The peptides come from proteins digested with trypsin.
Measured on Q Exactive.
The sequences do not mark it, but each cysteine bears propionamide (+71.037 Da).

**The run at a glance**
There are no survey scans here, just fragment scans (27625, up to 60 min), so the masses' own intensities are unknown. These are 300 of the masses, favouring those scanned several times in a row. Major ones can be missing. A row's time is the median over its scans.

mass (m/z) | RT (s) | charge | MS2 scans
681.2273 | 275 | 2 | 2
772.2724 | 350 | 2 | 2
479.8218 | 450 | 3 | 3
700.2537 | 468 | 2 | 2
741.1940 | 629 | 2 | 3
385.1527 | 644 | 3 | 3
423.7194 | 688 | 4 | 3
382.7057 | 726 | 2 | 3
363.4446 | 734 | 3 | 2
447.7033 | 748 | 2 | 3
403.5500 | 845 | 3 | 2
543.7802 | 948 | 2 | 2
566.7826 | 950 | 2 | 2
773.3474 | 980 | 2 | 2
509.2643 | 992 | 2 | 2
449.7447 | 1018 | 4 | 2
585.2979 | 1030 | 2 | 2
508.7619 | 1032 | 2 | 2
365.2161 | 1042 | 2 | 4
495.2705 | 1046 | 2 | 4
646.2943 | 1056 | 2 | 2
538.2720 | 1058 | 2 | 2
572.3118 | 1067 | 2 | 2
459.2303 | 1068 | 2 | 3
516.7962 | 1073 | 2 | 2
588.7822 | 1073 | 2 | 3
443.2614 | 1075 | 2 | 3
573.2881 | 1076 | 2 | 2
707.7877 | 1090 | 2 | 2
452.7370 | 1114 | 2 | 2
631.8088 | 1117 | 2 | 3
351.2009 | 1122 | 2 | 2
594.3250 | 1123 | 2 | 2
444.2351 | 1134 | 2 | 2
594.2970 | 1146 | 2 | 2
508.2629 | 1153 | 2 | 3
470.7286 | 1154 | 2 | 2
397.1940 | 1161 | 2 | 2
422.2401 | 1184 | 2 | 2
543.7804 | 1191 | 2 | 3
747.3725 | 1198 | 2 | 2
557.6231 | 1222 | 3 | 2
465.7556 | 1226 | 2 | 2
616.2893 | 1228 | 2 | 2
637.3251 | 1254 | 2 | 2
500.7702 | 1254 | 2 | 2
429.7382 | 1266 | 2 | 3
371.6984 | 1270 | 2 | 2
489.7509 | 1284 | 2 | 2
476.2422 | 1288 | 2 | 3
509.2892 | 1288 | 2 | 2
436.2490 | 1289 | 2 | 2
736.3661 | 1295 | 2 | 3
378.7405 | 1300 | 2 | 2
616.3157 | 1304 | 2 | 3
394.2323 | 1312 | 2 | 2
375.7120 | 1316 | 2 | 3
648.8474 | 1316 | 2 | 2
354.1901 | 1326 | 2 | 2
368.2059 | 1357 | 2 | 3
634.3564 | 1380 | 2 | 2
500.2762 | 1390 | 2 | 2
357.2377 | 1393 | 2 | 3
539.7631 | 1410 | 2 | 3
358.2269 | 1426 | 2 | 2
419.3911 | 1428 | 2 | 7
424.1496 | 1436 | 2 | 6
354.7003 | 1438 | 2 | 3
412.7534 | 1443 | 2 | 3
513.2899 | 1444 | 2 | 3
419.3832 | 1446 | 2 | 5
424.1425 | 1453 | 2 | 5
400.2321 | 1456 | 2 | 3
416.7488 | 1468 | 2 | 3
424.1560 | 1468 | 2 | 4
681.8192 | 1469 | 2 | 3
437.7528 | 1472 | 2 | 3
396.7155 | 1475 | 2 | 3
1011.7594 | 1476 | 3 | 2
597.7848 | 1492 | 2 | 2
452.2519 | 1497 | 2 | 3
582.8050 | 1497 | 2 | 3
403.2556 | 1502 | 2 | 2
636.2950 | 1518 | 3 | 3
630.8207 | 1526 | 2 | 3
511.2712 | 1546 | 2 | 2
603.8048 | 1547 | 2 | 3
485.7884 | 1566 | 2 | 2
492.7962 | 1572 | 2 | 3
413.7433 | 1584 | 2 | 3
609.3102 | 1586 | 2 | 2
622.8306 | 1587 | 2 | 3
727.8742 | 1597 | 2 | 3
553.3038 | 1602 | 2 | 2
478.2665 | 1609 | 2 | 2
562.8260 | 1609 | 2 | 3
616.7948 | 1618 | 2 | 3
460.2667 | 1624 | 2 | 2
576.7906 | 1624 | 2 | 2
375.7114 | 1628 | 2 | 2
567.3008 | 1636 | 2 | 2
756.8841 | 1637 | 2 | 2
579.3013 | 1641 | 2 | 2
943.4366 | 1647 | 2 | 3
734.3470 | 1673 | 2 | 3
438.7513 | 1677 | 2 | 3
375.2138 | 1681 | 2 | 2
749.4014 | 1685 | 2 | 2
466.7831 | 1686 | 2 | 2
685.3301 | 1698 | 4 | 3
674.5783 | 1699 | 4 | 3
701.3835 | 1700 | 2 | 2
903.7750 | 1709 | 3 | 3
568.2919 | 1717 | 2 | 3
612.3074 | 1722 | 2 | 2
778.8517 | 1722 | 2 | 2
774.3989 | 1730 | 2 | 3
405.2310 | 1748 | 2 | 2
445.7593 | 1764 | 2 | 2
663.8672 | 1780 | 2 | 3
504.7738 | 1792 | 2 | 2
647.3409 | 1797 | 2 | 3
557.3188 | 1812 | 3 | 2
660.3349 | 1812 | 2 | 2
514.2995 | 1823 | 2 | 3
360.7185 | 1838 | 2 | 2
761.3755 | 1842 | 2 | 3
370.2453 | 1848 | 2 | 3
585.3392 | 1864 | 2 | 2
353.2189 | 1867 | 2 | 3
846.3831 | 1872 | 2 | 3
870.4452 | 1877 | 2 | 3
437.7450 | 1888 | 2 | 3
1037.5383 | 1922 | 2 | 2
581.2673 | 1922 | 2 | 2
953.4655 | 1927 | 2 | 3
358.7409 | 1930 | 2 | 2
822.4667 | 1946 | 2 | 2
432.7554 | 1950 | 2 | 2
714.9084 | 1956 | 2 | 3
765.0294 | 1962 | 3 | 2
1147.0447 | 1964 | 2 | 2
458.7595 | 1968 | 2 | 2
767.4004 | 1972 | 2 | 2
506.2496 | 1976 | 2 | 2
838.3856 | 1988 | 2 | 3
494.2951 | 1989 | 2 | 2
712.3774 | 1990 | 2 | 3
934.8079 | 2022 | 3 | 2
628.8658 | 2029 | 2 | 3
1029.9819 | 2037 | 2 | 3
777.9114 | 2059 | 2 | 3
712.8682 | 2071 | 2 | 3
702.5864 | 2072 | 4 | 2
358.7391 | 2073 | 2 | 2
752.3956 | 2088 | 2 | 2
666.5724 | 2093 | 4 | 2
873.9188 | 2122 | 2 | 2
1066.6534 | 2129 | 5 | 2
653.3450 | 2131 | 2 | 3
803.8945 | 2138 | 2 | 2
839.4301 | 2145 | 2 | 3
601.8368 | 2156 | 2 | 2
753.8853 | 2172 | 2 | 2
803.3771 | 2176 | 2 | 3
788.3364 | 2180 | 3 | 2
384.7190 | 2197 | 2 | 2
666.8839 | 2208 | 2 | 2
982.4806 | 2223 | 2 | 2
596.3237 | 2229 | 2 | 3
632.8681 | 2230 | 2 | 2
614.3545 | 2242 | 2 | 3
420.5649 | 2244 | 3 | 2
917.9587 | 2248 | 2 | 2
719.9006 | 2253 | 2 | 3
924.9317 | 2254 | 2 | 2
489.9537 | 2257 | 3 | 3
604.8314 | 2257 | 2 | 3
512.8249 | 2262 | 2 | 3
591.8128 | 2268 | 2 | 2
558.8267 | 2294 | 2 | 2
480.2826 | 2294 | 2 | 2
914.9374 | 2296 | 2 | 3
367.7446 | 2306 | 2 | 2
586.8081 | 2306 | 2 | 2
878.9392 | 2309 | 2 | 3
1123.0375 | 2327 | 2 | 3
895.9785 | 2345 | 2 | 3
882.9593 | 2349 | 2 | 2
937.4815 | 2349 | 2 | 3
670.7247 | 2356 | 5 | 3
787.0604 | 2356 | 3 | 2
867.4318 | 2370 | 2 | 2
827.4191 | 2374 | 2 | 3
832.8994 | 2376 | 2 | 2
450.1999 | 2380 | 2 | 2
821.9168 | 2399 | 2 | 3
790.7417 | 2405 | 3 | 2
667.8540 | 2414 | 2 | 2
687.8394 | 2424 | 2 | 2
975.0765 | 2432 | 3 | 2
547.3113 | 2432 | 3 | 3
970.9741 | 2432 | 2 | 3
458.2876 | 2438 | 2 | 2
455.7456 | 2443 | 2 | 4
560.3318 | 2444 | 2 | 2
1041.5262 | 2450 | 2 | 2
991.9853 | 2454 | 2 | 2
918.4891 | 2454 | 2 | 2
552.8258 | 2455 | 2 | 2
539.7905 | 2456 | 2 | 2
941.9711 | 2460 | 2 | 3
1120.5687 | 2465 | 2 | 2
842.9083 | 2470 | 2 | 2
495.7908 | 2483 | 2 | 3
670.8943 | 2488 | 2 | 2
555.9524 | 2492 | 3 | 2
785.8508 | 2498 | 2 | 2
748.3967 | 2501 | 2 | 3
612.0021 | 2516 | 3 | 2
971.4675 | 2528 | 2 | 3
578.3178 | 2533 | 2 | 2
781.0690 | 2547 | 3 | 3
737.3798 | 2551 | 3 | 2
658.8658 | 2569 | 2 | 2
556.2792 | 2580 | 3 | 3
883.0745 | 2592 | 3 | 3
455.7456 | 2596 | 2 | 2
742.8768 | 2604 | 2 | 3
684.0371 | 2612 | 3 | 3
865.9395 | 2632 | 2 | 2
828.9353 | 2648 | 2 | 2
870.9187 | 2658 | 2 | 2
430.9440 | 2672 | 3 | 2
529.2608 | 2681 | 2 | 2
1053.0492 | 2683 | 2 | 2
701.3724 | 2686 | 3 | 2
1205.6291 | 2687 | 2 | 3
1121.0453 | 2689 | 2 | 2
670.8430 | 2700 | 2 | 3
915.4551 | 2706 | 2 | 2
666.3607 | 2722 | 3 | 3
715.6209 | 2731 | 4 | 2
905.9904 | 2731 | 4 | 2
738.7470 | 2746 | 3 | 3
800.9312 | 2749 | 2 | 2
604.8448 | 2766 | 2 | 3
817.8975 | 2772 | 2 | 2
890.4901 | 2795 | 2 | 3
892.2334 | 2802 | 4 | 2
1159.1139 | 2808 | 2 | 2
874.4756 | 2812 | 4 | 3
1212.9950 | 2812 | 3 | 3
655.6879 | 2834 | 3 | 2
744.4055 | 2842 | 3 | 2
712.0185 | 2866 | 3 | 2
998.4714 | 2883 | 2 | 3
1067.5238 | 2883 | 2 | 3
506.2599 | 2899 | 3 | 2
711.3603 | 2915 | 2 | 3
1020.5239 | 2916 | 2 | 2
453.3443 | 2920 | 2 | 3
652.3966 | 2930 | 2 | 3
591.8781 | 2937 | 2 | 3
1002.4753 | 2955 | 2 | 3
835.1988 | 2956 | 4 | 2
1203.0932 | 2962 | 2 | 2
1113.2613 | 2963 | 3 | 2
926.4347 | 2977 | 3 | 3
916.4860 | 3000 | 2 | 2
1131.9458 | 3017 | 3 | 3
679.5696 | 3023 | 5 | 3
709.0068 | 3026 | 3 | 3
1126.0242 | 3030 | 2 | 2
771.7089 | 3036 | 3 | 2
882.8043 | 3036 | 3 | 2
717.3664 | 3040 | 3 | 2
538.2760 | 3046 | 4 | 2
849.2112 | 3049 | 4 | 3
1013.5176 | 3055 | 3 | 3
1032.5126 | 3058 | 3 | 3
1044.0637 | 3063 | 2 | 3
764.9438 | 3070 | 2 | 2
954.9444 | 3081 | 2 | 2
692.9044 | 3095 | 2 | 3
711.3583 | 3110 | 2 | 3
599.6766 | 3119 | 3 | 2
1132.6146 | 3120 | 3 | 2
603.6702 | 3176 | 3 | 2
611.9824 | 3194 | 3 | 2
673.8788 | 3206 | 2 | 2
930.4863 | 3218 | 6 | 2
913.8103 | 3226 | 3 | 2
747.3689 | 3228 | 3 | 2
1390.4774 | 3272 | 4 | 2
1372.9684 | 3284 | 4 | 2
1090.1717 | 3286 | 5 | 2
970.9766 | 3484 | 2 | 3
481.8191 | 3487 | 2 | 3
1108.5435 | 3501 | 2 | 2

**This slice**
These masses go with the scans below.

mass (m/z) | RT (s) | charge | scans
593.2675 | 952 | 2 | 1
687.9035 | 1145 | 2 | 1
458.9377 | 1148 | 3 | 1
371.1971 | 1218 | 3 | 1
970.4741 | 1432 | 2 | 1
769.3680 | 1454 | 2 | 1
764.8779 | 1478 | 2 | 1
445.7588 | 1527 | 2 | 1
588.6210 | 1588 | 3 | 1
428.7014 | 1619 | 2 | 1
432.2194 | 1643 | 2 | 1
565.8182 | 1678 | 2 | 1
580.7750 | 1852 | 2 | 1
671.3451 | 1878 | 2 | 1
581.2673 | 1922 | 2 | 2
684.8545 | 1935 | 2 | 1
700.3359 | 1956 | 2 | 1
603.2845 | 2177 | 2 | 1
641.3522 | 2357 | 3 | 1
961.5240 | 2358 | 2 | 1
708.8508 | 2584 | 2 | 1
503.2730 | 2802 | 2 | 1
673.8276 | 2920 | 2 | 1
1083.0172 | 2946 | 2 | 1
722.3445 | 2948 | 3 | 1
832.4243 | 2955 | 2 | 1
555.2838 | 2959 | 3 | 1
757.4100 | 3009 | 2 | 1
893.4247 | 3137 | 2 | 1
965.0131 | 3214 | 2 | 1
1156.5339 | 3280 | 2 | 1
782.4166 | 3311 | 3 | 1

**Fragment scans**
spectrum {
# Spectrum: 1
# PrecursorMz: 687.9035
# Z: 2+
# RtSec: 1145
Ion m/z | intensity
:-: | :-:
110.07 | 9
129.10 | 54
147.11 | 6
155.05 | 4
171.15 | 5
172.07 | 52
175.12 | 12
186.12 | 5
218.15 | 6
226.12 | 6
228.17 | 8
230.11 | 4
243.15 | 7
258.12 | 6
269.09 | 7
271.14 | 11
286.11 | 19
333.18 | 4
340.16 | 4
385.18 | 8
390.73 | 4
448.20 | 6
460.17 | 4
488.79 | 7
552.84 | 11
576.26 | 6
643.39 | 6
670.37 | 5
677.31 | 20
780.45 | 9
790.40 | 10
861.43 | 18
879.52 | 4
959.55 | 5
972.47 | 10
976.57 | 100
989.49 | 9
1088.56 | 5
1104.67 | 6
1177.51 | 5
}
Plausible peptides:
1. GNVKPVHQLLNR: 99%
Fragment annotation:
976.57	y8
172.07	b2
175.12	y1
552.84	y9++
271.14	b3
780.45	y6
110.07	imm. H
228.17	internal VK
243.15	a3
488.79	y8++
1104.67	y9
643.39	y5
959.55	y8-NH3
155.05	b2-NH3
879.52	y7
390.73	y6++
Likely also present: NGNVQAITQDDAK/2 at m/z 687.34, with y1 147.11, y2 218.15, b3 286.11, y3 333.18, b4 385.18, y4 448.20, y5 576.26, y6 677.31, y7 790.40, y8 861.43, y9 989.49, y10 1088.56

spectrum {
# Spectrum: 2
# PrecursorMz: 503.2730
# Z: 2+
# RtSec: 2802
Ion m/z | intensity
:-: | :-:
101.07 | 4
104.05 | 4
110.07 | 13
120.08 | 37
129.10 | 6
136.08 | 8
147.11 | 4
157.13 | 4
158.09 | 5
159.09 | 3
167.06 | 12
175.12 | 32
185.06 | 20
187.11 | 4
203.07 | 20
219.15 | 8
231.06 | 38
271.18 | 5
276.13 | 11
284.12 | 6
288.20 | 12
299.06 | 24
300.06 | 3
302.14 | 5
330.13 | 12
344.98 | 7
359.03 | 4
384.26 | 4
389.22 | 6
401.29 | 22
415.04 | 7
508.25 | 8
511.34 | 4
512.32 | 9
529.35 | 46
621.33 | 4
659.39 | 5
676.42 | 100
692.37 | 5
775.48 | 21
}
Plausible peptides:
1. DDVFQLLR: 99%
Fragment annotation:
676.42	y5
529.35	y4
231.06	b2
120.08	imm. F
175.12	y1
401.29	y3
775.48	y6
203.07	a2
288.20	y2
330.13	b3
276.13	internal FQ
512.32	y4-NH3
389.22	internal FQL
271.18	y2-NH3
158.09	y1-NH3
302.14	a3
659.39	y5-NH3
511.34	y4-H2O
101.07	imm. Q
384.26	y3-NH3

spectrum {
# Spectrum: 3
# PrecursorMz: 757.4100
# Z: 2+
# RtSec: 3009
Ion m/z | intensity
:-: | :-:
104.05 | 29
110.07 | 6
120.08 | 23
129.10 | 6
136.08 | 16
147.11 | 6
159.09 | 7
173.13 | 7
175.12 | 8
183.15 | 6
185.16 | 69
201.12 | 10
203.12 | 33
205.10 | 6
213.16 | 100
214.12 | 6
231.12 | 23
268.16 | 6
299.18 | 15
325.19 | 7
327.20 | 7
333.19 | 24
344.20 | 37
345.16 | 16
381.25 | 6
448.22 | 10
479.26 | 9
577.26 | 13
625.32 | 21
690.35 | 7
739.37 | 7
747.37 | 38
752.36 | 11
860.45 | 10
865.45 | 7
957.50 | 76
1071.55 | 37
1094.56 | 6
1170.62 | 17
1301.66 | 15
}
Plausible peptides:
1. LVMVNPIGLEDWK: 99%
Fragment annotation:
213.16	b2
957.50	y8
185.16	a2
747.37	y6
1071.55	y9
344.20	b3
203.12	internal VM-CO
104.05	imm. M
333.19	y2
231.12	internal VM
625.32	internal PIGLED
1170.62	y10
345.16	internal MVN
1301.66	y11
577.26	y4
860.45	y7
448.22	y3
479.26	y8++
690.35	y5
325.19	internal NPI
159.09	imm. W
214.12	internal VN
147.11	y1
129.10	y1-H2O
268.16	internal PIG
381.25	internal PIGL

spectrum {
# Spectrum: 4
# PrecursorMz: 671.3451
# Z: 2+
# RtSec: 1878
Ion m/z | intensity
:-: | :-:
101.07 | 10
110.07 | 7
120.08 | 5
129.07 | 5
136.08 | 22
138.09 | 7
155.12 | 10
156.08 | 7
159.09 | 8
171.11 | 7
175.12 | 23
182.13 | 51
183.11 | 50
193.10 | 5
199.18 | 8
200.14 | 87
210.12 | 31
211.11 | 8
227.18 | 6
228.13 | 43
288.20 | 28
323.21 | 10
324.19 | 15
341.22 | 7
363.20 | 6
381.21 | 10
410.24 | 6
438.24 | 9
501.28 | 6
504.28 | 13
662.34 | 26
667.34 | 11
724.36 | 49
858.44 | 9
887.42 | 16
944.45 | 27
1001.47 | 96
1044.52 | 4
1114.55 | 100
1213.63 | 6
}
Plausible peptides:
1. QVLGGYGYSEIR: 99%
Fragment annotation:
1114.55	y10
1001.47	y9
200.14	a2
724.36	y6
228.13	b2
210.12	b2-H2O
288.20	y2
944.45	y8
662.34	p-H2O++
175.12	y1
136.08	imm. Y
887.42	y7
324.19	b3-NH3
504.28	y4
667.34	y5
381.21	b4-NH3
323.21	b3-H2O
101.07	a1
438.24	b5-NH3
211.11	b2-NH3
341.22	b3
171.11	internal LG
1213.63	y11

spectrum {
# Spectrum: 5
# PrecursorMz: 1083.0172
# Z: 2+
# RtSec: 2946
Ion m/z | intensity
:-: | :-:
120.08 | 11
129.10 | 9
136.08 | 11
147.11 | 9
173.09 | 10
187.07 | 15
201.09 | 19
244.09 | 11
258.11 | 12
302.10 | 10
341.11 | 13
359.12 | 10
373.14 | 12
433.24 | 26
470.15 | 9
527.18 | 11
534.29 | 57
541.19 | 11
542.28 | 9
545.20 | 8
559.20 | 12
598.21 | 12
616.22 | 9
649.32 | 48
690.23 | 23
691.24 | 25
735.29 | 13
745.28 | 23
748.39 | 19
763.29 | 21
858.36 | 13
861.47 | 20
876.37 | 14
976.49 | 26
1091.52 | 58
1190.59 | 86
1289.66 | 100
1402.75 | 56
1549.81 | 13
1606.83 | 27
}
Plausible peptides:
1. AEGDGEGFIVVDDLVDTGGTAK: 99%
Fragment annotation:
1289.66	y13
1190.59	y12
1091.52	y11
534.29	y6
1402.75	y14
649.32	y7
1606.83	y16
976.49	y10
433.24	y5
745.28	b8-H2O
763.29	b8
861.47	y9
748.39	y8
201.09	b2
187.07	internal EG
876.37	b9
735.29	a8
1549.81	y15
858.36	b9-H2O
373.14	b4
258.11	b3
559.20	b6
598.21	b7-H2O
120.08	imm. F
244.09	internal GEG
541.19	b6-H2O
302.10	internal EGD
173.09	a2
359.12	internal EGDG
616.22	b7
147.11	y1
129.10	y1-H2O

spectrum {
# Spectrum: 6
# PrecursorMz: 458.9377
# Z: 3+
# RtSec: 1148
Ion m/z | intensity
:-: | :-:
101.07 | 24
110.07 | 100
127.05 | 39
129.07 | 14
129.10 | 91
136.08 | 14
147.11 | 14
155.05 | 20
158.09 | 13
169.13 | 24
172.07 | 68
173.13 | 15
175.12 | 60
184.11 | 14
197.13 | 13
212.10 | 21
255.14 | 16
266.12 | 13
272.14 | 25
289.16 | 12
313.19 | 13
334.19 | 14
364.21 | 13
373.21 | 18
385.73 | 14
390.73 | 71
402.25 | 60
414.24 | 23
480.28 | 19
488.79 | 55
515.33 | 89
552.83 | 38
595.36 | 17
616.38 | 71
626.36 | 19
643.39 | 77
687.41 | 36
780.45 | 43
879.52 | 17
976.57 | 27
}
The same neutral mass as scan 1, in a different charge state and at about the same time. Recurring here: scan 1's y1, y5, y6, y6++, y7, y8, y8++ and y9++.
Plausible peptides:
1. GNVKPVHQLLNR: 99%
Fragment annotation:
110.07	imm. H
515.33	y4
643.39	y5
390.73	y6++
172.07	b2
175.12	y1
402.25	y3
488.79	y8++
780.45	y6
552.83	y9++
976.57	y8
272.14	y2-NH3
169.13	internal PV-CO
101.07	imm. Q
155.05	b2-NH3
480.28	y8-NH3++
626.36	y5-NH3
595.36	b6
879.52	y7
334.19	internal PVH
158.09	y1-NH3
266.12	internal HQ
197.13	internal PV
289.16	y2

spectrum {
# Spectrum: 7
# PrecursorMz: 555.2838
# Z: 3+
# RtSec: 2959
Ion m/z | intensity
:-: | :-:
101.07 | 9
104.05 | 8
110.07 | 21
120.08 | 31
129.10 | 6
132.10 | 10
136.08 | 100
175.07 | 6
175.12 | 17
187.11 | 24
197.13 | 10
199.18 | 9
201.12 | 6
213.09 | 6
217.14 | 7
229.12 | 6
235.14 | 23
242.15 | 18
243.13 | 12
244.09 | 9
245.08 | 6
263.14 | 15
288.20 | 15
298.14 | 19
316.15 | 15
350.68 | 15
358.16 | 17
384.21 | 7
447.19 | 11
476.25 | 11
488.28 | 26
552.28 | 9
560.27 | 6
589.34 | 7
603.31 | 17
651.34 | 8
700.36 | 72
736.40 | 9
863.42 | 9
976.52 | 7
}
Plausible peptides:
1. DSLMLQLYPDAELR: 99%
Fragment annotation:
136.08	imm. Y
700.36	y6
488.28	y4
298.14	b3-H2O
242.15	internal LQ
603.31	y5
175.12	y1
288.20	y2
350.68	y6++
316.15	b3
243.13	internal EL
447.19	b4
101.07	imm. Q
863.42	y7
104.05	imm. M
976.52	y8
213.09	internal PD
560.27	b5
175.07	a2
201.12	internal SL

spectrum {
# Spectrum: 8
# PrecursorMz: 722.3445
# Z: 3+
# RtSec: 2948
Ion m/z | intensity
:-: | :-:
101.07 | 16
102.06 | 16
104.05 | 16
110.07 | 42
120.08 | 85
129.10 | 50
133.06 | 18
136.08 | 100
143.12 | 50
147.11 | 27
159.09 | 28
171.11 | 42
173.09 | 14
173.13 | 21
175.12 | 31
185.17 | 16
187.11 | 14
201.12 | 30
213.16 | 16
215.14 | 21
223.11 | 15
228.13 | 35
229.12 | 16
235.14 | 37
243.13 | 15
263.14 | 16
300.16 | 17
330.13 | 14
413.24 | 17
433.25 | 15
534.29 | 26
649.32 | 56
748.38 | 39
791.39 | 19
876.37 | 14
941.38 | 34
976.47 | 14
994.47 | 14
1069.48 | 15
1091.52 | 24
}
The same neutral mass as scan 5, in a different charge state and at about the same time. Recurring here: that scan's b9, y1, y5, y6, y7, y8 and y11.
Plausible peptides:
1. AEGDGEGFIVVDDLVDTGGTAK: 90%
Fragment annotation:
120.08	imm. F
649.32	y7
129.10	y1-H2O
748.38	y8
201.12	y2-NH3
147.11	y1
534.29	y6
1091.52	y11
102.06	imm. E
433.25	y5
330.13	internal VDD
173.09	a2
876.37	b9

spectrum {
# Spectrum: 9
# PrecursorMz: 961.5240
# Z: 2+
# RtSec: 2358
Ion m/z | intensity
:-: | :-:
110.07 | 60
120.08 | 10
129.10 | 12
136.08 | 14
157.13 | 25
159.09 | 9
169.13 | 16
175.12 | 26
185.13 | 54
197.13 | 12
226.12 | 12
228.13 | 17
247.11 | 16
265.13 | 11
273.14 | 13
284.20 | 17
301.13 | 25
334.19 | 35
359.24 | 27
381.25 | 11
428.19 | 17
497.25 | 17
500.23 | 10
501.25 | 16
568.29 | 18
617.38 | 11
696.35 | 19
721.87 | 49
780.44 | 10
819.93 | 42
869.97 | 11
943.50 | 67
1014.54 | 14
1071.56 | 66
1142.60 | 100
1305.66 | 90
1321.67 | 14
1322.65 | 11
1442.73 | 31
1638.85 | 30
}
Plausible peptides:
1. AIVPVHYAGAPLQMDALR: 99%
Fragment annotation:
1142.60	y11
1305.66	y12
943.50	y8
1071.56	y10
110.07	imm. H
185.13	b2
721.87	y13++
819.93	y15++
334.19	internal PVH
1442.73	y13
1638.85	y15
359.24	y3
175.12	y1
157.13	a2
301.13	internal HY
568.29	internal PVHYA
497.25	internal PVHY
284.20	b3
169.13	internal VP-CO
1014.54	y9
136.08	imm. Y
273.14	internal HY-CO
197.13	internal VP
226.12	internal GAP
381.25	b4
617.38	b6
780.44	b7

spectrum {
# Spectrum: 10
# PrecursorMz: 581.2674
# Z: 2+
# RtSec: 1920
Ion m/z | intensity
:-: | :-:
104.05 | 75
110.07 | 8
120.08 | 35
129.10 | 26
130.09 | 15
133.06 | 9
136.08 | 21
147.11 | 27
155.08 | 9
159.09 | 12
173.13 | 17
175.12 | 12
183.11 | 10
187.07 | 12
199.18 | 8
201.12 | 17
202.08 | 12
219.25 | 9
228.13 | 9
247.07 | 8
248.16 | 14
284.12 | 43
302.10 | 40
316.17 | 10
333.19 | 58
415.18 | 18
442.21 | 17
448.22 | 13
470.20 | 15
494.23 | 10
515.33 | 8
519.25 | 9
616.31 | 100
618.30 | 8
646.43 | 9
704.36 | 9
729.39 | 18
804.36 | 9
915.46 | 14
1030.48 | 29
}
Plausible peptides:
1. MN[+0.9840]GELPADWK: 99%
Fragment annotation:
616.31	y5
104.05	imm. M
333.19	y2
284.12	internal PAD
302.10	internal N[+0.9840]GE
1030.48	y9
147.11	y1
129.10	y1-H2O
729.39	y6
415.18	internal N[+0.9840]GEL
130.09	y1-NH3
470.20	internal PADW
915.46	y8
448.22	y3
187.07	internal GE
159.09	imm. W
316.17	y2-NH3
519.25	y4
247.07	b2

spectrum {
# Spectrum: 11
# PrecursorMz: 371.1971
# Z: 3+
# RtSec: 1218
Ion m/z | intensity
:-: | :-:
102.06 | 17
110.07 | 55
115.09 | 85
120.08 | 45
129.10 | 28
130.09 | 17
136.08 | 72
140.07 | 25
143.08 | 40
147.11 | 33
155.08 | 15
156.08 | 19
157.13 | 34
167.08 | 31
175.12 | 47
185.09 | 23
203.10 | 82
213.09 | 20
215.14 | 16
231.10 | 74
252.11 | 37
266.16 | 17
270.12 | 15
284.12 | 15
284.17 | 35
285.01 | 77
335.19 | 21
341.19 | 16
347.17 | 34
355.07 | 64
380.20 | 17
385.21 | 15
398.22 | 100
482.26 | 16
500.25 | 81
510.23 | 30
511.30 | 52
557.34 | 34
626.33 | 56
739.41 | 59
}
Plausible peptides:
1. AATELDIGGHK: 99%
Fragment annotation:
398.22	y4
115.09	a2
739.41	y7
626.33	y6
110.07	imm. H
511.30	y5
143.08	b2
252.11	internal GGH
284.17	y2
147.11	y1
129.10	y1-H2O
102.06	imm. E
380.20	y4-H2O
266.16	y2-H2O
130.09	y1-NH3
341.19	y3

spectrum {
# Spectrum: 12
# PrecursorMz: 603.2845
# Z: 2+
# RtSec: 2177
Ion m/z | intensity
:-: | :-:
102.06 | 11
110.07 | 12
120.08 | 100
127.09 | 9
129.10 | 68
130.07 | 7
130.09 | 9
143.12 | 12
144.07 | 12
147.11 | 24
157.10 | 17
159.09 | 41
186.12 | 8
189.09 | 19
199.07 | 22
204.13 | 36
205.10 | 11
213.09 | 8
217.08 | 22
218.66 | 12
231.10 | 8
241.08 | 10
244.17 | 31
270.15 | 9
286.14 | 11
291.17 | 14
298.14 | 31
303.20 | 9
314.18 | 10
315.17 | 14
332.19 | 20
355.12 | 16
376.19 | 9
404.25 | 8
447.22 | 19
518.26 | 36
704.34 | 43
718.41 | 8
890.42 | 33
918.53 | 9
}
Plausible peptides:
1. DTVWWADQGK: 99%
Fragment annotation:
129.10	y1-H2O
704.34	y6
159.09	imm. W
518.26	y5
204.13	y2
890.42	y7
298.14	b3-H2O
147.11	y1
217.08	b2
199.07	b2-H2O
332.19	y3
447.22	y4
189.09	a2
315.17	y3-NH3
314.18	y3-H2O
130.09	y1-NH3
186.12	y2-H2O

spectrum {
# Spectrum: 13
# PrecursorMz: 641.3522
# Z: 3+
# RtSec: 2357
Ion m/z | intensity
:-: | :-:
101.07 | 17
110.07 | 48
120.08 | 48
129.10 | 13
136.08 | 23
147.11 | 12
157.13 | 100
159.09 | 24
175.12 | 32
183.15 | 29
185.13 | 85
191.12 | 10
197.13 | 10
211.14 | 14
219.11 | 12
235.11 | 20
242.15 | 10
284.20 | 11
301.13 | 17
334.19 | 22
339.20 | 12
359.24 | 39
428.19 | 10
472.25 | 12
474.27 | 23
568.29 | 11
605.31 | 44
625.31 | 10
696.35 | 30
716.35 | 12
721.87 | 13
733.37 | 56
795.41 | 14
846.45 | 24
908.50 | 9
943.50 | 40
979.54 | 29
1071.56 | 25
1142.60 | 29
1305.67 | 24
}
The same neutral mass as scan 9, at another charge and at about the same time. Shared peaks include that scan's b3, y1, y3, y8, y10, y11, y12 and y13++.
Plausible peptides:
1. AIVPVHYAGAPLQMDALR: 99%
Fragment annotation:
157.13	a2
185.13	b2
733.37	y6
110.07	imm. H
605.31	y5
943.50	y8
359.24	y3
175.12	y1
183.15	internal PL-CO
1142.60	y11
979.54	b10
1071.56	y10
1305.67	y12
846.45	y7
136.08	imm. Y
474.27	y4
334.19	internal PVH
235.11	internal YA
301.13	internal HY
101.07	imm. Q
211.14	internal PL
721.87	y13++
716.35	y6-NH3
339.20	internal PLQ
472.25	y8++
284.20	b3
568.29	internal PVHYA
625.31	internal PVHYAG
242.15	internal LQ
197.13	internal VP
908.50	b9

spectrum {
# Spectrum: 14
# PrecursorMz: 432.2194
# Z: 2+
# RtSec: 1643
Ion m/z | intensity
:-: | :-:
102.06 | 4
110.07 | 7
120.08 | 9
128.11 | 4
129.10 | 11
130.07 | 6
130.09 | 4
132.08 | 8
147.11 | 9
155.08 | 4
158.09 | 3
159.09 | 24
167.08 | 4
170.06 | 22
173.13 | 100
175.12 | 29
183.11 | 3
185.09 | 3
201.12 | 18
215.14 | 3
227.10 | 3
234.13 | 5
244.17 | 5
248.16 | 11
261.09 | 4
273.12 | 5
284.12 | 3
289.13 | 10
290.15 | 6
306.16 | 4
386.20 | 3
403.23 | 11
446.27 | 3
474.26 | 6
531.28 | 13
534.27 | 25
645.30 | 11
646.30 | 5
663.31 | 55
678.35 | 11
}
Plausible peptides:
1. SLEMLDR: 99%
Fragment annotation:
173.13	a2
663.31	y5
175.12	y1
534.27	y4
201.12	b2
645.30	y5-H2O
403.23	y3
290.15	y2
273.12	y2-NH3
102.06	imm. E
261.09	internal EM
158.09	y1-NH3
183.11	b2-H2O
386.20	y3-NH3

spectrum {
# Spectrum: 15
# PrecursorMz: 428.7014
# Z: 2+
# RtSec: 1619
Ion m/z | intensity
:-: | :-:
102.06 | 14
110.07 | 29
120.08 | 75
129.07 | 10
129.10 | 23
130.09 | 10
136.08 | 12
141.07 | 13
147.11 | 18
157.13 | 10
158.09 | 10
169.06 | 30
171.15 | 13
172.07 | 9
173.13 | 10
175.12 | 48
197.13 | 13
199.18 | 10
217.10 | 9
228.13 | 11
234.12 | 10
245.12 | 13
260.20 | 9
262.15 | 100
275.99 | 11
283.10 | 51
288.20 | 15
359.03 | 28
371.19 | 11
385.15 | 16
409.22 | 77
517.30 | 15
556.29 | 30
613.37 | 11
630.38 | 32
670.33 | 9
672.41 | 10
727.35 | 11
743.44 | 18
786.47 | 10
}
Plausible peptides:
1. EGNFFSR: 99%
Fragment annotation:
262.15	y2
409.22	y3
120.08	imm. F
283.10	b3-H2O
175.12	y1
169.06	b2-H2O
556.29	y4
102.06	a1
245.12	y2-NH3
727.35	y6
158.09	y1-NH3
172.07	internal GN
670.33	y5

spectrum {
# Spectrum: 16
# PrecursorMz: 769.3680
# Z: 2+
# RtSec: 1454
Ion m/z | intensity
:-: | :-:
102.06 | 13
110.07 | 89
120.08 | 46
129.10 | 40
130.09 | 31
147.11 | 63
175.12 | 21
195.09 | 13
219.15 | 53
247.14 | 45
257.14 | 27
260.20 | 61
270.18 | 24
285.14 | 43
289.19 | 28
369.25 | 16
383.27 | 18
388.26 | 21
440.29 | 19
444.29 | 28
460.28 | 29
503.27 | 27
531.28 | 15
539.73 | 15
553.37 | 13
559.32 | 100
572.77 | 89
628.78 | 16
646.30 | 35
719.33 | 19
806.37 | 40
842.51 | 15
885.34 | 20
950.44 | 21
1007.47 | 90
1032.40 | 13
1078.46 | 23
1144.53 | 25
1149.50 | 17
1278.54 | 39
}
Plausible peptides:
1. FVFHGGSGSSDAEIK: 99%
Fragment annotation:
1007.47	y11
110.07	imm. H
572.77	y12++
147.11	y1
260.20	y2
219.15	a2
120.08	imm. F
247.14	b2
285.14	internal FH
129.10	y1-H2O
1278.54	b13
646.30	y13++
130.09	y1-NH3
460.28	y4
257.14	internal FH-CO
1144.53	y12
1078.46	b11
950.44	y10
1149.50	b12
539.73	b11++
531.28	b4
102.06	imm. E
195.09	internal HG

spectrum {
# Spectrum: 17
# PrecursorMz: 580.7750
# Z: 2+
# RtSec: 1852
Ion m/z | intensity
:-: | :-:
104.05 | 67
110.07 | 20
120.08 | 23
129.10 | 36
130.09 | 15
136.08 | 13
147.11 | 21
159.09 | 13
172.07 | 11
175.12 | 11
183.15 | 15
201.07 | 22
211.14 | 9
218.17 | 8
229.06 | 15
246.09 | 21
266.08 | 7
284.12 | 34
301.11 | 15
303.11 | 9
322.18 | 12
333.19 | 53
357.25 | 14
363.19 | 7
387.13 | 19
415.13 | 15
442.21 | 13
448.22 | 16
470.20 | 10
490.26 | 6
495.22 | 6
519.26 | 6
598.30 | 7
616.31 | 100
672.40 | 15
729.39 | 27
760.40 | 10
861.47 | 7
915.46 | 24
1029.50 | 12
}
Relative to scan 10, the neutral mass is about 0.98 Da lighter. The peaks in common include scan 10's y1, y2, y3, y4, y5, y6 and y8. Moved by the same mass: scan 10's b2 to 246.09, y9 to 1029.50.
Plausible peptides:
1. MNGELPADWK: 99%
Fragment annotation:
616.31	y5
104.05	imm. M
333.19	y2
129.10	y1-H2O
284.12	internal PAD
729.39	y6
915.46	y8
147.11	y1
246.09	b2
448.22	y3
301.11	internal NGE
130.09	y1-NH3
415.13	b4-NH3
229.06	b2-NH3
183.15	internal LP-CO
159.09	imm. W
1029.50	y9
172.07	internal NG
470.20	internal PADW
211.14	internal LP
303.11	b3
598.30	y5-H2O
519.26	y4

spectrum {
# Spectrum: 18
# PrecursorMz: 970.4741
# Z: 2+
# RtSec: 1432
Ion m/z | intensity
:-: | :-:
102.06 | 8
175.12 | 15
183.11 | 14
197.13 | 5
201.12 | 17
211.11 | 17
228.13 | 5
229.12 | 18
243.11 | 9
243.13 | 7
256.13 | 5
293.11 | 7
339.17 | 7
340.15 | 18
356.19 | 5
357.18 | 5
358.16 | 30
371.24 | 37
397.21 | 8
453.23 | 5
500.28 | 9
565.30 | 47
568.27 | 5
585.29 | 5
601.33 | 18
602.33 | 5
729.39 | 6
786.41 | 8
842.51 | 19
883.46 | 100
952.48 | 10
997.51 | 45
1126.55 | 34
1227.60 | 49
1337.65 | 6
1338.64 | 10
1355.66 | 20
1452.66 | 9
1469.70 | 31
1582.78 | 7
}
Plausible peptides:
1. EVELNQTENPGQTEPVR: 99%
Fragment annotation:
883.46	y8
1227.60	y11
997.51	y9
371.24	y3
1126.55	y10
1469.70	y13
358.16	b3
1355.66	y12
340.15	b3-H2O
229.12	b2
601.33	y5
201.12	a2
211.11	b2-H2O
175.12	y1
1338.64	y12-NH3
243.11	internal NQ
500.28	y4
1452.66	y13-NH3
786.41	y7
102.06	a1
243.13	internal EL
339.17	internal ELN-H2O
1582.78	y14
729.39	y6
1337.65	y12-H2O
585.29	b5
357.18	internal ELN
453.23	b4-H2O
228.13	internal LN
356.19	internal LNQ
197.13	internal PV

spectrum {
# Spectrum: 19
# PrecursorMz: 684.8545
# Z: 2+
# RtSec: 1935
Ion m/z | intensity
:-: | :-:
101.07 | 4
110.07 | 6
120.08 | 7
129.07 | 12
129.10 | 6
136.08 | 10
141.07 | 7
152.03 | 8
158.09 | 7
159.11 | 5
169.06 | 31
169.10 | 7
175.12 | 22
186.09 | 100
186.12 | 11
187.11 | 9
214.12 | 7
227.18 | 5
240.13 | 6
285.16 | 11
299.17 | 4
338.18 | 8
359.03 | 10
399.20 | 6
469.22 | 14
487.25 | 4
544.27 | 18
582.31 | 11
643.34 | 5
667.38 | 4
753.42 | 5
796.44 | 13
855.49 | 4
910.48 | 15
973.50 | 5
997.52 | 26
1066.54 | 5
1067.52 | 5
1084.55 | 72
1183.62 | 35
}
Plausible peptides:
1. GQVSSNLTIMYR: 99%
Fragment annotation:
186.09	b2
1084.55	y9
1183.62	y10
169.06	b2-NH3
997.52	y8
175.12	y1
910.48	y7
469.22	y3
796.44	y6
582.31	y4
285.16	b3
136.08	imm. Y
187.11	internal VS
338.18	y2
158.09	a2
169.10	internal VS-H2O
159.11	internal VS-CO
1066.54	y9-H2O
1067.52	y9-NH3
101.07	imm. Q

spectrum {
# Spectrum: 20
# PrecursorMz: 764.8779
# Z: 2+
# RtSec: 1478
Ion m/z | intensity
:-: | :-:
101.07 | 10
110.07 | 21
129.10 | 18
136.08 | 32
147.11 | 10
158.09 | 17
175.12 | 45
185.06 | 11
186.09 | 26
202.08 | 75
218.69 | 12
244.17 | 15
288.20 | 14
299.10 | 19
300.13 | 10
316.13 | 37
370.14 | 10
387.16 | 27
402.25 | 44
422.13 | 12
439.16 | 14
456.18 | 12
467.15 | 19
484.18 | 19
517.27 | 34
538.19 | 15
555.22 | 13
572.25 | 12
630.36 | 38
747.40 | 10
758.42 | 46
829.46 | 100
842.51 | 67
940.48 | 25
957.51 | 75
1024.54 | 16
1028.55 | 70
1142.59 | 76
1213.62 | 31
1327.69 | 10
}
Plausible peptides:
1. SNNANAQAQLDNLR: 99%
Fragment annotation:
829.46	y7
1142.59	y10
957.51	y8
202.08	b2
1028.55	y9
758.42	y6
175.12	y1
402.25	y3
630.36	y5
316.13	b3
517.27	y4
1213.62	y11
387.16	b4
186.09	internal NA
940.48	y8-NH3
484.18	b5-NH3
299.10	b3-NH3
158.09	y1-NH3
288.20	y2
555.22	b6-NH3
572.25	b6
185.06	b2-NH3
300.13	internal NNA
101.07	imm. Q
370.14	b4-NH3

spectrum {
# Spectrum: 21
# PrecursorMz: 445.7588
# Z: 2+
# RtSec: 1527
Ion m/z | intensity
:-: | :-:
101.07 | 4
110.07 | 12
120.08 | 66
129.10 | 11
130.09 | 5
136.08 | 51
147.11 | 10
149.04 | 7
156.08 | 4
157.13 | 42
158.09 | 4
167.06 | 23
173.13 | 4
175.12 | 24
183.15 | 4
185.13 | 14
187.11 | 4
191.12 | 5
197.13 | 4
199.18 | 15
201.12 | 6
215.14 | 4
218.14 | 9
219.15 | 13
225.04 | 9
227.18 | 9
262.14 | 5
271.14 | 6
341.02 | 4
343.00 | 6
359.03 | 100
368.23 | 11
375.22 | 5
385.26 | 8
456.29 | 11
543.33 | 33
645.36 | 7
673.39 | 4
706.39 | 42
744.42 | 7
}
Plausible peptides:
1. ALYSAPIR: 90%
Fragment annotation:
136.08	imm. Y
157.13	a2
706.39	y6
543.33	y5
175.12	y1
185.13	b2
456.29	y4
368.23	y3-NH3
385.26	y3
158.09	y1-NH3

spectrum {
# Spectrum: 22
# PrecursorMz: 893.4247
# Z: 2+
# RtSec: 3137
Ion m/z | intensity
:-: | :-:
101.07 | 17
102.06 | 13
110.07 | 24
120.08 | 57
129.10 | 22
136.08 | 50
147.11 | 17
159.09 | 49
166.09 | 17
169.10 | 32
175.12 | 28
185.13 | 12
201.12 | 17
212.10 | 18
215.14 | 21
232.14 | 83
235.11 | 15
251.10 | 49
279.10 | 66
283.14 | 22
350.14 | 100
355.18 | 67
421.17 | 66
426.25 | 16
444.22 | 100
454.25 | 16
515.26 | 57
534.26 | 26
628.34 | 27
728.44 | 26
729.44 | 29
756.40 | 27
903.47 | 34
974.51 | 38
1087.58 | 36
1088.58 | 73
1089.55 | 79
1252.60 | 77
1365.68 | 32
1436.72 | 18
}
Plausible peptides:
1. DYAALYDAFQLAPDGR: 99%
Fragment annotation:
350.14	b3
444.22	y4
232.14	y2
1252.60	y11
279.10	b2
421.17	b4
515.26	y5
120.08	imm. F
136.08	imm. Y
251.10	a2
974.51	y9
903.47	y8
1365.68	y12
169.10	internal AP
175.12	y1
628.34	y6
756.40	y7
534.26	b5
1436.72	y13
101.07	imm. Q
235.11	internal YA
185.13	internal AL

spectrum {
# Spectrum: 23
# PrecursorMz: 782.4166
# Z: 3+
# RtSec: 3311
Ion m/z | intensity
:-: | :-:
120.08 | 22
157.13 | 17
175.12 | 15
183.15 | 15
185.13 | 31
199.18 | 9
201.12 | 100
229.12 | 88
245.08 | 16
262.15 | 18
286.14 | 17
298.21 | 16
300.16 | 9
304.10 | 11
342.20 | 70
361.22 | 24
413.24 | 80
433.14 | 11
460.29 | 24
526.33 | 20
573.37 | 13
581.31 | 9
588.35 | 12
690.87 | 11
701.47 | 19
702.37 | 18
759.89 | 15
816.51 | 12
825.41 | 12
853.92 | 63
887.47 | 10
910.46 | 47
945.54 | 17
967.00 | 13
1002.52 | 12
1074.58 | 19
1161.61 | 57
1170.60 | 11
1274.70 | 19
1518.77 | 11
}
Plausible peptides:
1. DIIAILGMDELSEEDKLVVSR: 99%
Fragment annotation:
201.12	a2
229.12	b2
413.24	b4
342.20	b3
853.92	y15++
1161.61	y10
910.46	y16++
185.13	internal IA
460.29	y4
361.22	y3
526.33	b5
1274.70	y11
701.47	y6
1074.58	y9
702.37	y12++
262.15	y2
945.54	y8
157.13	internal IA-CO
298.21	internal IIA
245.08	internal DE
759.89	y13++
175.12	y1
967.00	y17++
573.37	y5
825.41	y14++
1002.52	y18++
304.10	internal GMD
433.14	internal GMDE
1518.77	y13
581.31	y10++

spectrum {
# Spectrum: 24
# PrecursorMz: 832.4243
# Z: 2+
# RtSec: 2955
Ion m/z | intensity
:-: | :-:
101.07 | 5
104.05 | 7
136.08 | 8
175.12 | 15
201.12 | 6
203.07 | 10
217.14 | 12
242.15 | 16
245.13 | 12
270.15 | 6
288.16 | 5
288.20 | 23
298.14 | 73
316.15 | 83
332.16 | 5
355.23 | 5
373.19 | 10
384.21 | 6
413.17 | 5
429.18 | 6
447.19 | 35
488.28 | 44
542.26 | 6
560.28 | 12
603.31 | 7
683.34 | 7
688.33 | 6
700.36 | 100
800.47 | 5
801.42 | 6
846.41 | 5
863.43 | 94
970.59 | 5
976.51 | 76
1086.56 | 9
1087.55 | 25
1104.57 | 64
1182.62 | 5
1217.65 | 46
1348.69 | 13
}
Same neutral mass as scan 7, in a different charge state and at about the same time. Recurring here: scan 7's b5, y1, y2, y4, y5, y6, y7 and y8.
Plausible peptides:
1. DSLMLQLYPDAELR: 99%
Fragment annotation:
700.36	y6
863.43	y7
316.15	b3
976.51	y8
298.14	b3-H2O
1104.57	y9
1217.65	y10
488.28	y4
447.19	b4
1087.55	y9-NH3
288.20	y2
242.15	internal LQ
175.12	y1
1348.69	y11
560.28	b5
245.13	internal LM
217.14	internal LM-CO
203.07	b2
373.19	internal MLQ
1086.56	y9-H2O
136.08	imm. Y
683.34	y6-NH3
603.31	y5
104.05	imm. M
429.18	b4-H2O
688.33	b6
201.12	internal SL
542.26	b5-H2O
801.42	b7
846.41	y7-NH3
332.16	internal SLM
355.23	internal LQL
288.16	a3
413.17	internal PDAE
101.07	imm. Q

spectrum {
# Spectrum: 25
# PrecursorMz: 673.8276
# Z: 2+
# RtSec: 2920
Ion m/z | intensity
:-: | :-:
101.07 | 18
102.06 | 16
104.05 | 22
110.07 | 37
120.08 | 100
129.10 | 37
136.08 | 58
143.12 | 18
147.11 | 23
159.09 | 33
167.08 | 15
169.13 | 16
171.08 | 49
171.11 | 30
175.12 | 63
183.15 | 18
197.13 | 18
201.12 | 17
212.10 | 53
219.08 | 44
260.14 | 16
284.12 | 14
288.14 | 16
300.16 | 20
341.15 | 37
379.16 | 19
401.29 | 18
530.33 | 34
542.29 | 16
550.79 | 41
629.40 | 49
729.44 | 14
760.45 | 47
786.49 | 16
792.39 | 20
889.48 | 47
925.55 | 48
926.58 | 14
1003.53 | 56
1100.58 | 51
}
Plausible peptides:
1. DMPNEMVELLR: 99%
Fragment annotation:
175.12	y1
1003.53	y8
1100.58	y9
629.40	y5
760.45	y6
889.48	y7
219.08	a2
550.79	y9++
341.15	internal PNE
530.33	y4
104.05	imm. M
401.29	y3
102.06	imm. E
542.29	y9-NH3++

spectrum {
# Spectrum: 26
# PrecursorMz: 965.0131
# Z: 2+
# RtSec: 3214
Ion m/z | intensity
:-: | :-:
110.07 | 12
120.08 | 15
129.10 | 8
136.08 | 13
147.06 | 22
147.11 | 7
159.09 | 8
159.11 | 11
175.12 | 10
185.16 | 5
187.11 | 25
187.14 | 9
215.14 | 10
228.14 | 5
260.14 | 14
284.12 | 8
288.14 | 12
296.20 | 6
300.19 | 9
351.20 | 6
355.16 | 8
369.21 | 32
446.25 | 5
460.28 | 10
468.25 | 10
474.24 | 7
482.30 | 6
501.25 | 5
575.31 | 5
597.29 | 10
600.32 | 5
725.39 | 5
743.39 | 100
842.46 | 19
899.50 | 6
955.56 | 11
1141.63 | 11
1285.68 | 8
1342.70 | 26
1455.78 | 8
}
Plausible peptides:
1. SVLCIGGSWLVPADALEK: 99%
Fragment annotation:
743.39	y7
1342.70	y13
187.11	b2
842.46	y8
260.14	internal LC-CO
288.14	internal LC
955.56	y9
1141.63	y10
159.11	a2
468.25	internal PADAL
460.28	y4
597.29	internal PADALE
300.19	b3
129.10	y1-H2O
355.16	internal PADA
1455.78	y14
284.12	internal PAD
159.09	imm. W
1285.68	y12
147.11	y1
474.24	b4
725.39	y7-H2O
228.14	internal IGG
575.31	y5

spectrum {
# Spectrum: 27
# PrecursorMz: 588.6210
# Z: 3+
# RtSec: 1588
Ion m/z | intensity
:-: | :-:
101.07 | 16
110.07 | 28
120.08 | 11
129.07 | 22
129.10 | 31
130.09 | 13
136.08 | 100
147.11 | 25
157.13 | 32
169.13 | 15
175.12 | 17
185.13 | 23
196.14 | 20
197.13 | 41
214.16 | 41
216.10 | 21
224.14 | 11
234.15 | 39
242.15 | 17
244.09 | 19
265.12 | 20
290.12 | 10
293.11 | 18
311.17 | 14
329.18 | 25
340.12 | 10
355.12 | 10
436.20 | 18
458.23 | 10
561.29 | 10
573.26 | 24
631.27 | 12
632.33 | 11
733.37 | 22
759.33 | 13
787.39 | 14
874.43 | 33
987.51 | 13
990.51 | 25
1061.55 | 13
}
Plausible peptides:
1. QIYEDQLSTLHSDSK: 99%
Fragment annotation:
136.08	imm. Y
214.16	a2
234.15	y2
874.43	y8
129.10	y1-H2O
110.07	imm. H
147.11	y1
573.26	y5
216.10	internal DQ-CO
265.12	internal YE-CO
244.09	internal DQ
293.11	internal YE
436.20	y4
242.15	b2
101.07	a1
787.39	y7
130.09	y1-NH3
987.51	y9
759.33	b6-H2O
631.27	b5-H2O
224.14	b2-H2O
340.12	internal HSD
Likely also present: LAGSLTAGDELK/2 at m/z 587.82, with b2 185.13, b4 329.18, y5 561.29, y7 733.37, y10 990.51, y11 1061.55

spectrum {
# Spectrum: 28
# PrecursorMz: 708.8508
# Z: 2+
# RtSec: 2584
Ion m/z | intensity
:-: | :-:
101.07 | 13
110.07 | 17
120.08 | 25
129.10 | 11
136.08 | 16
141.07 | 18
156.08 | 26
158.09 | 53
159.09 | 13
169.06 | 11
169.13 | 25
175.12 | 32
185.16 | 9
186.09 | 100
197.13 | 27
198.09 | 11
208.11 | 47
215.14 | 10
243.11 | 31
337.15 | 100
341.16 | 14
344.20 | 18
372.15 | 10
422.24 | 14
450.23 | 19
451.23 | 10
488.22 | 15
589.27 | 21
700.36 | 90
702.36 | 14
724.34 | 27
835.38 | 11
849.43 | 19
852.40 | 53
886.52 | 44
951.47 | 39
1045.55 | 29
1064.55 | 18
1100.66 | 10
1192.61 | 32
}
Plausible peptides:
1. NAGEPVFLTFNAH: 99%
Fragment annotation:
186.09	b2
158.09	a2
243.11	b3
1045.55	y9
156.08	y1
120.08	imm. F
589.27	y5
849.43	y7
344.20	internal PVF
110.07	imm. H
488.22	y4
341.16	y3
702.36	y6
169.06	b2-NH3
372.15	b4

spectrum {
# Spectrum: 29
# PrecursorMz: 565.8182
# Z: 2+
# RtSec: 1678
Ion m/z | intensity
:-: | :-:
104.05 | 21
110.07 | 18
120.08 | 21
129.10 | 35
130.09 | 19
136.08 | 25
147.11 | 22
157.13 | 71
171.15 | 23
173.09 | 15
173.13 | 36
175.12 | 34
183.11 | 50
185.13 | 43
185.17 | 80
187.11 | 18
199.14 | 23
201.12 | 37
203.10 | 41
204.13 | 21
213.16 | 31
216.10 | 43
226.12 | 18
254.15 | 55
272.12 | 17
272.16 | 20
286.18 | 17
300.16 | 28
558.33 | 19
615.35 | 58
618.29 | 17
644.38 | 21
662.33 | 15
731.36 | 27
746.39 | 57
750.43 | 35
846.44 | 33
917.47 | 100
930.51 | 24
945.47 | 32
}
Plausible peptides:
1. VTAIMGPSGIGK: 99%
Fragment annotation:
615.35	y7
746.39	y8
254.15	b3-H2O
183.11	b2-H2O
201.12	b2
173.13	a2
129.10	y1-H2O
930.51	y10
147.11	y1
204.13	y2
104.05	imm. M
272.16	b3
558.33	y6
130.09	y1-NH3
187.11	y2-NH3
286.18	internal TAI

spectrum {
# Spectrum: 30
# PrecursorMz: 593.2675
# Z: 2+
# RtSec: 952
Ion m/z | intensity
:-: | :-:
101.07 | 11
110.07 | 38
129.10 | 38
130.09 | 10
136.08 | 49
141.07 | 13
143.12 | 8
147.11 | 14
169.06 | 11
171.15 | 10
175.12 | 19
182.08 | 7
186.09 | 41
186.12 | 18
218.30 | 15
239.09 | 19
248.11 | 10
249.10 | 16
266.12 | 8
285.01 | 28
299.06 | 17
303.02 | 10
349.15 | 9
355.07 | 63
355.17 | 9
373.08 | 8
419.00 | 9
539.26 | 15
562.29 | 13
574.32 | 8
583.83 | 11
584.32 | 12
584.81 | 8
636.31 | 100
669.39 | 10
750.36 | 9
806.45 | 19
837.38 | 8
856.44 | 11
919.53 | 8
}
Plausible peptides:
1. ANYSNPPSHGAA: 99%
Fragment annotation:
636.31	y7
136.08	imm. Y
186.09	b2
110.07	imm. H
539.26	y6
169.06	b2-NH3
355.17	y4
750.36	y8
349.15	b3
837.38	y9
266.12	internal HGA

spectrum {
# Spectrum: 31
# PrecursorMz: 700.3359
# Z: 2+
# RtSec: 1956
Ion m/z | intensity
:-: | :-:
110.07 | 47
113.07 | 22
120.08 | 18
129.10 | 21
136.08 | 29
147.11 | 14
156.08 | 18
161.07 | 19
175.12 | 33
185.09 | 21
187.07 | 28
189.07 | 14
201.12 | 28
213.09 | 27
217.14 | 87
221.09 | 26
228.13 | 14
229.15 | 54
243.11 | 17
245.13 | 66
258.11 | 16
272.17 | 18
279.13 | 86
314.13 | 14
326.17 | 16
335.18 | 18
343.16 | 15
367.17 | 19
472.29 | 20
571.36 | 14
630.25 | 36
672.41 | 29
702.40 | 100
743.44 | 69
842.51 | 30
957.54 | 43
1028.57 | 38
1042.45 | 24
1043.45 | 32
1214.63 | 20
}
Plausible peptides:
1. MLLPDTVGTGGDSH: 75%
2. something else: 25%
Fragment annotation:
217.14	a2
245.13	b2
110.07	imm. H
630.25	y7
1042.45	y11
156.08	y1
243.11	y2
326.17	internal LPD
314.13	internal PDT

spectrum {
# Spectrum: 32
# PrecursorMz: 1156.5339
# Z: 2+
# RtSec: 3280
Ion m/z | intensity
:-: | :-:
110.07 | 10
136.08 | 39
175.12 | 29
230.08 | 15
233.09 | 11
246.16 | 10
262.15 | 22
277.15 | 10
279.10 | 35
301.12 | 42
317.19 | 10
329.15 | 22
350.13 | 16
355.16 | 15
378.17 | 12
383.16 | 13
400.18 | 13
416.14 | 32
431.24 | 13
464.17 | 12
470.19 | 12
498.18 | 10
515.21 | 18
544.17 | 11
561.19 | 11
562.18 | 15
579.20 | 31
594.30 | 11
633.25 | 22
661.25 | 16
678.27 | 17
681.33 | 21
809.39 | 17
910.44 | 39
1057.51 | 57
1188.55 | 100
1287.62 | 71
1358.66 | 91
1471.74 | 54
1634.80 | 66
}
Plausible peptides:
1. YDANDVYLAVMFTQSYNAAR: 99%
Fragment annotation:
1188.55	y10
1358.66	y12
1287.62	y11
1634.80	y14
1057.51	y9
1471.74	y13
301.12	internal DAN
136.08	imm. Y
910.44	y8
279.10	b2
416.14	internal DAND
579.20	b5
175.12	y1
329.15	internal NDV
681.33	y6
678.27	b6
809.39	y7
661.25	b6-NH3
350.13	b3
562.18	b5-NH3
230.08	internal ND
431.24	y4
400.18	internal ANDV
378.17	internal DVY
464.17	b4
561.19	b5-H2O
594.30	y5
246.16	y2
317.19	y3
277.15	internal YL

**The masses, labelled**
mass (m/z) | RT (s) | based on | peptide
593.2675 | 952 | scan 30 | ANYSNPPSHGAA
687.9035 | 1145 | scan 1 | GNVKPVHQLLNR
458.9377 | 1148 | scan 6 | GNVKPVHQLLNR
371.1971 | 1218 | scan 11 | AATELDIGGHK
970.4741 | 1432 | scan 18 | EVELNQTENPGQTEPVR
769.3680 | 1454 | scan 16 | FVFHGGSGSSDAEIK
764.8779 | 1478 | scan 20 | SNNANAQAQLDNLR
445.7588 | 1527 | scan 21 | ALYSAPIR
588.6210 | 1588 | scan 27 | QIYEDQLSTLHSDSK
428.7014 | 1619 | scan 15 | EGNFFSR
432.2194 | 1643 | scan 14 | SLEMLDR
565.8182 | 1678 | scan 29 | VTAIMGPSGIGK
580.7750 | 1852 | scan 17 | MNGELPADWK
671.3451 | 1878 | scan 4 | QVLGGYGYSEIR
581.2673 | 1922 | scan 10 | MN[+0.9840]GELPADWK
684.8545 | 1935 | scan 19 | GQVSSNLTIMYR
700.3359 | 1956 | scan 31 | MLLPDTVGTGGDSH (uncertain)
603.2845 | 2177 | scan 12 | DTVWWADQGK
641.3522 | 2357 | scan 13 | AIVPVHYAGAPLQMDALR
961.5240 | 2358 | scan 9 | AIVPVHYAGAPLQMDALR
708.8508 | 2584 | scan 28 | NAGEPVFLTFNAH
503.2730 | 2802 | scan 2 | DDVFQLLR
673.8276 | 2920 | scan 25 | DMPNEMVELLR
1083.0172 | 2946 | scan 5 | AEGDGEGFIVVDDLVDTGGTAK
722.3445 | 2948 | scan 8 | AEGDGEGFIVVDDLVDTGGTAK
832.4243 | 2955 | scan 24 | DSLMLQLYPDAELR
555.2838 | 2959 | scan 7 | DSLMLQLYPDAELR
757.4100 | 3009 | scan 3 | LVMVNPIGLEDWK
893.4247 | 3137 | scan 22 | DYAALYDAFQLAPDGR
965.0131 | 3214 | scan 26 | SVLCIGGSWLVPADALEK
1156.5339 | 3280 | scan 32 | YDANDVYLAVMFTQSYNAAR
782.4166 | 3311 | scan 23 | DIIAILGMDELSEEDKLVVSR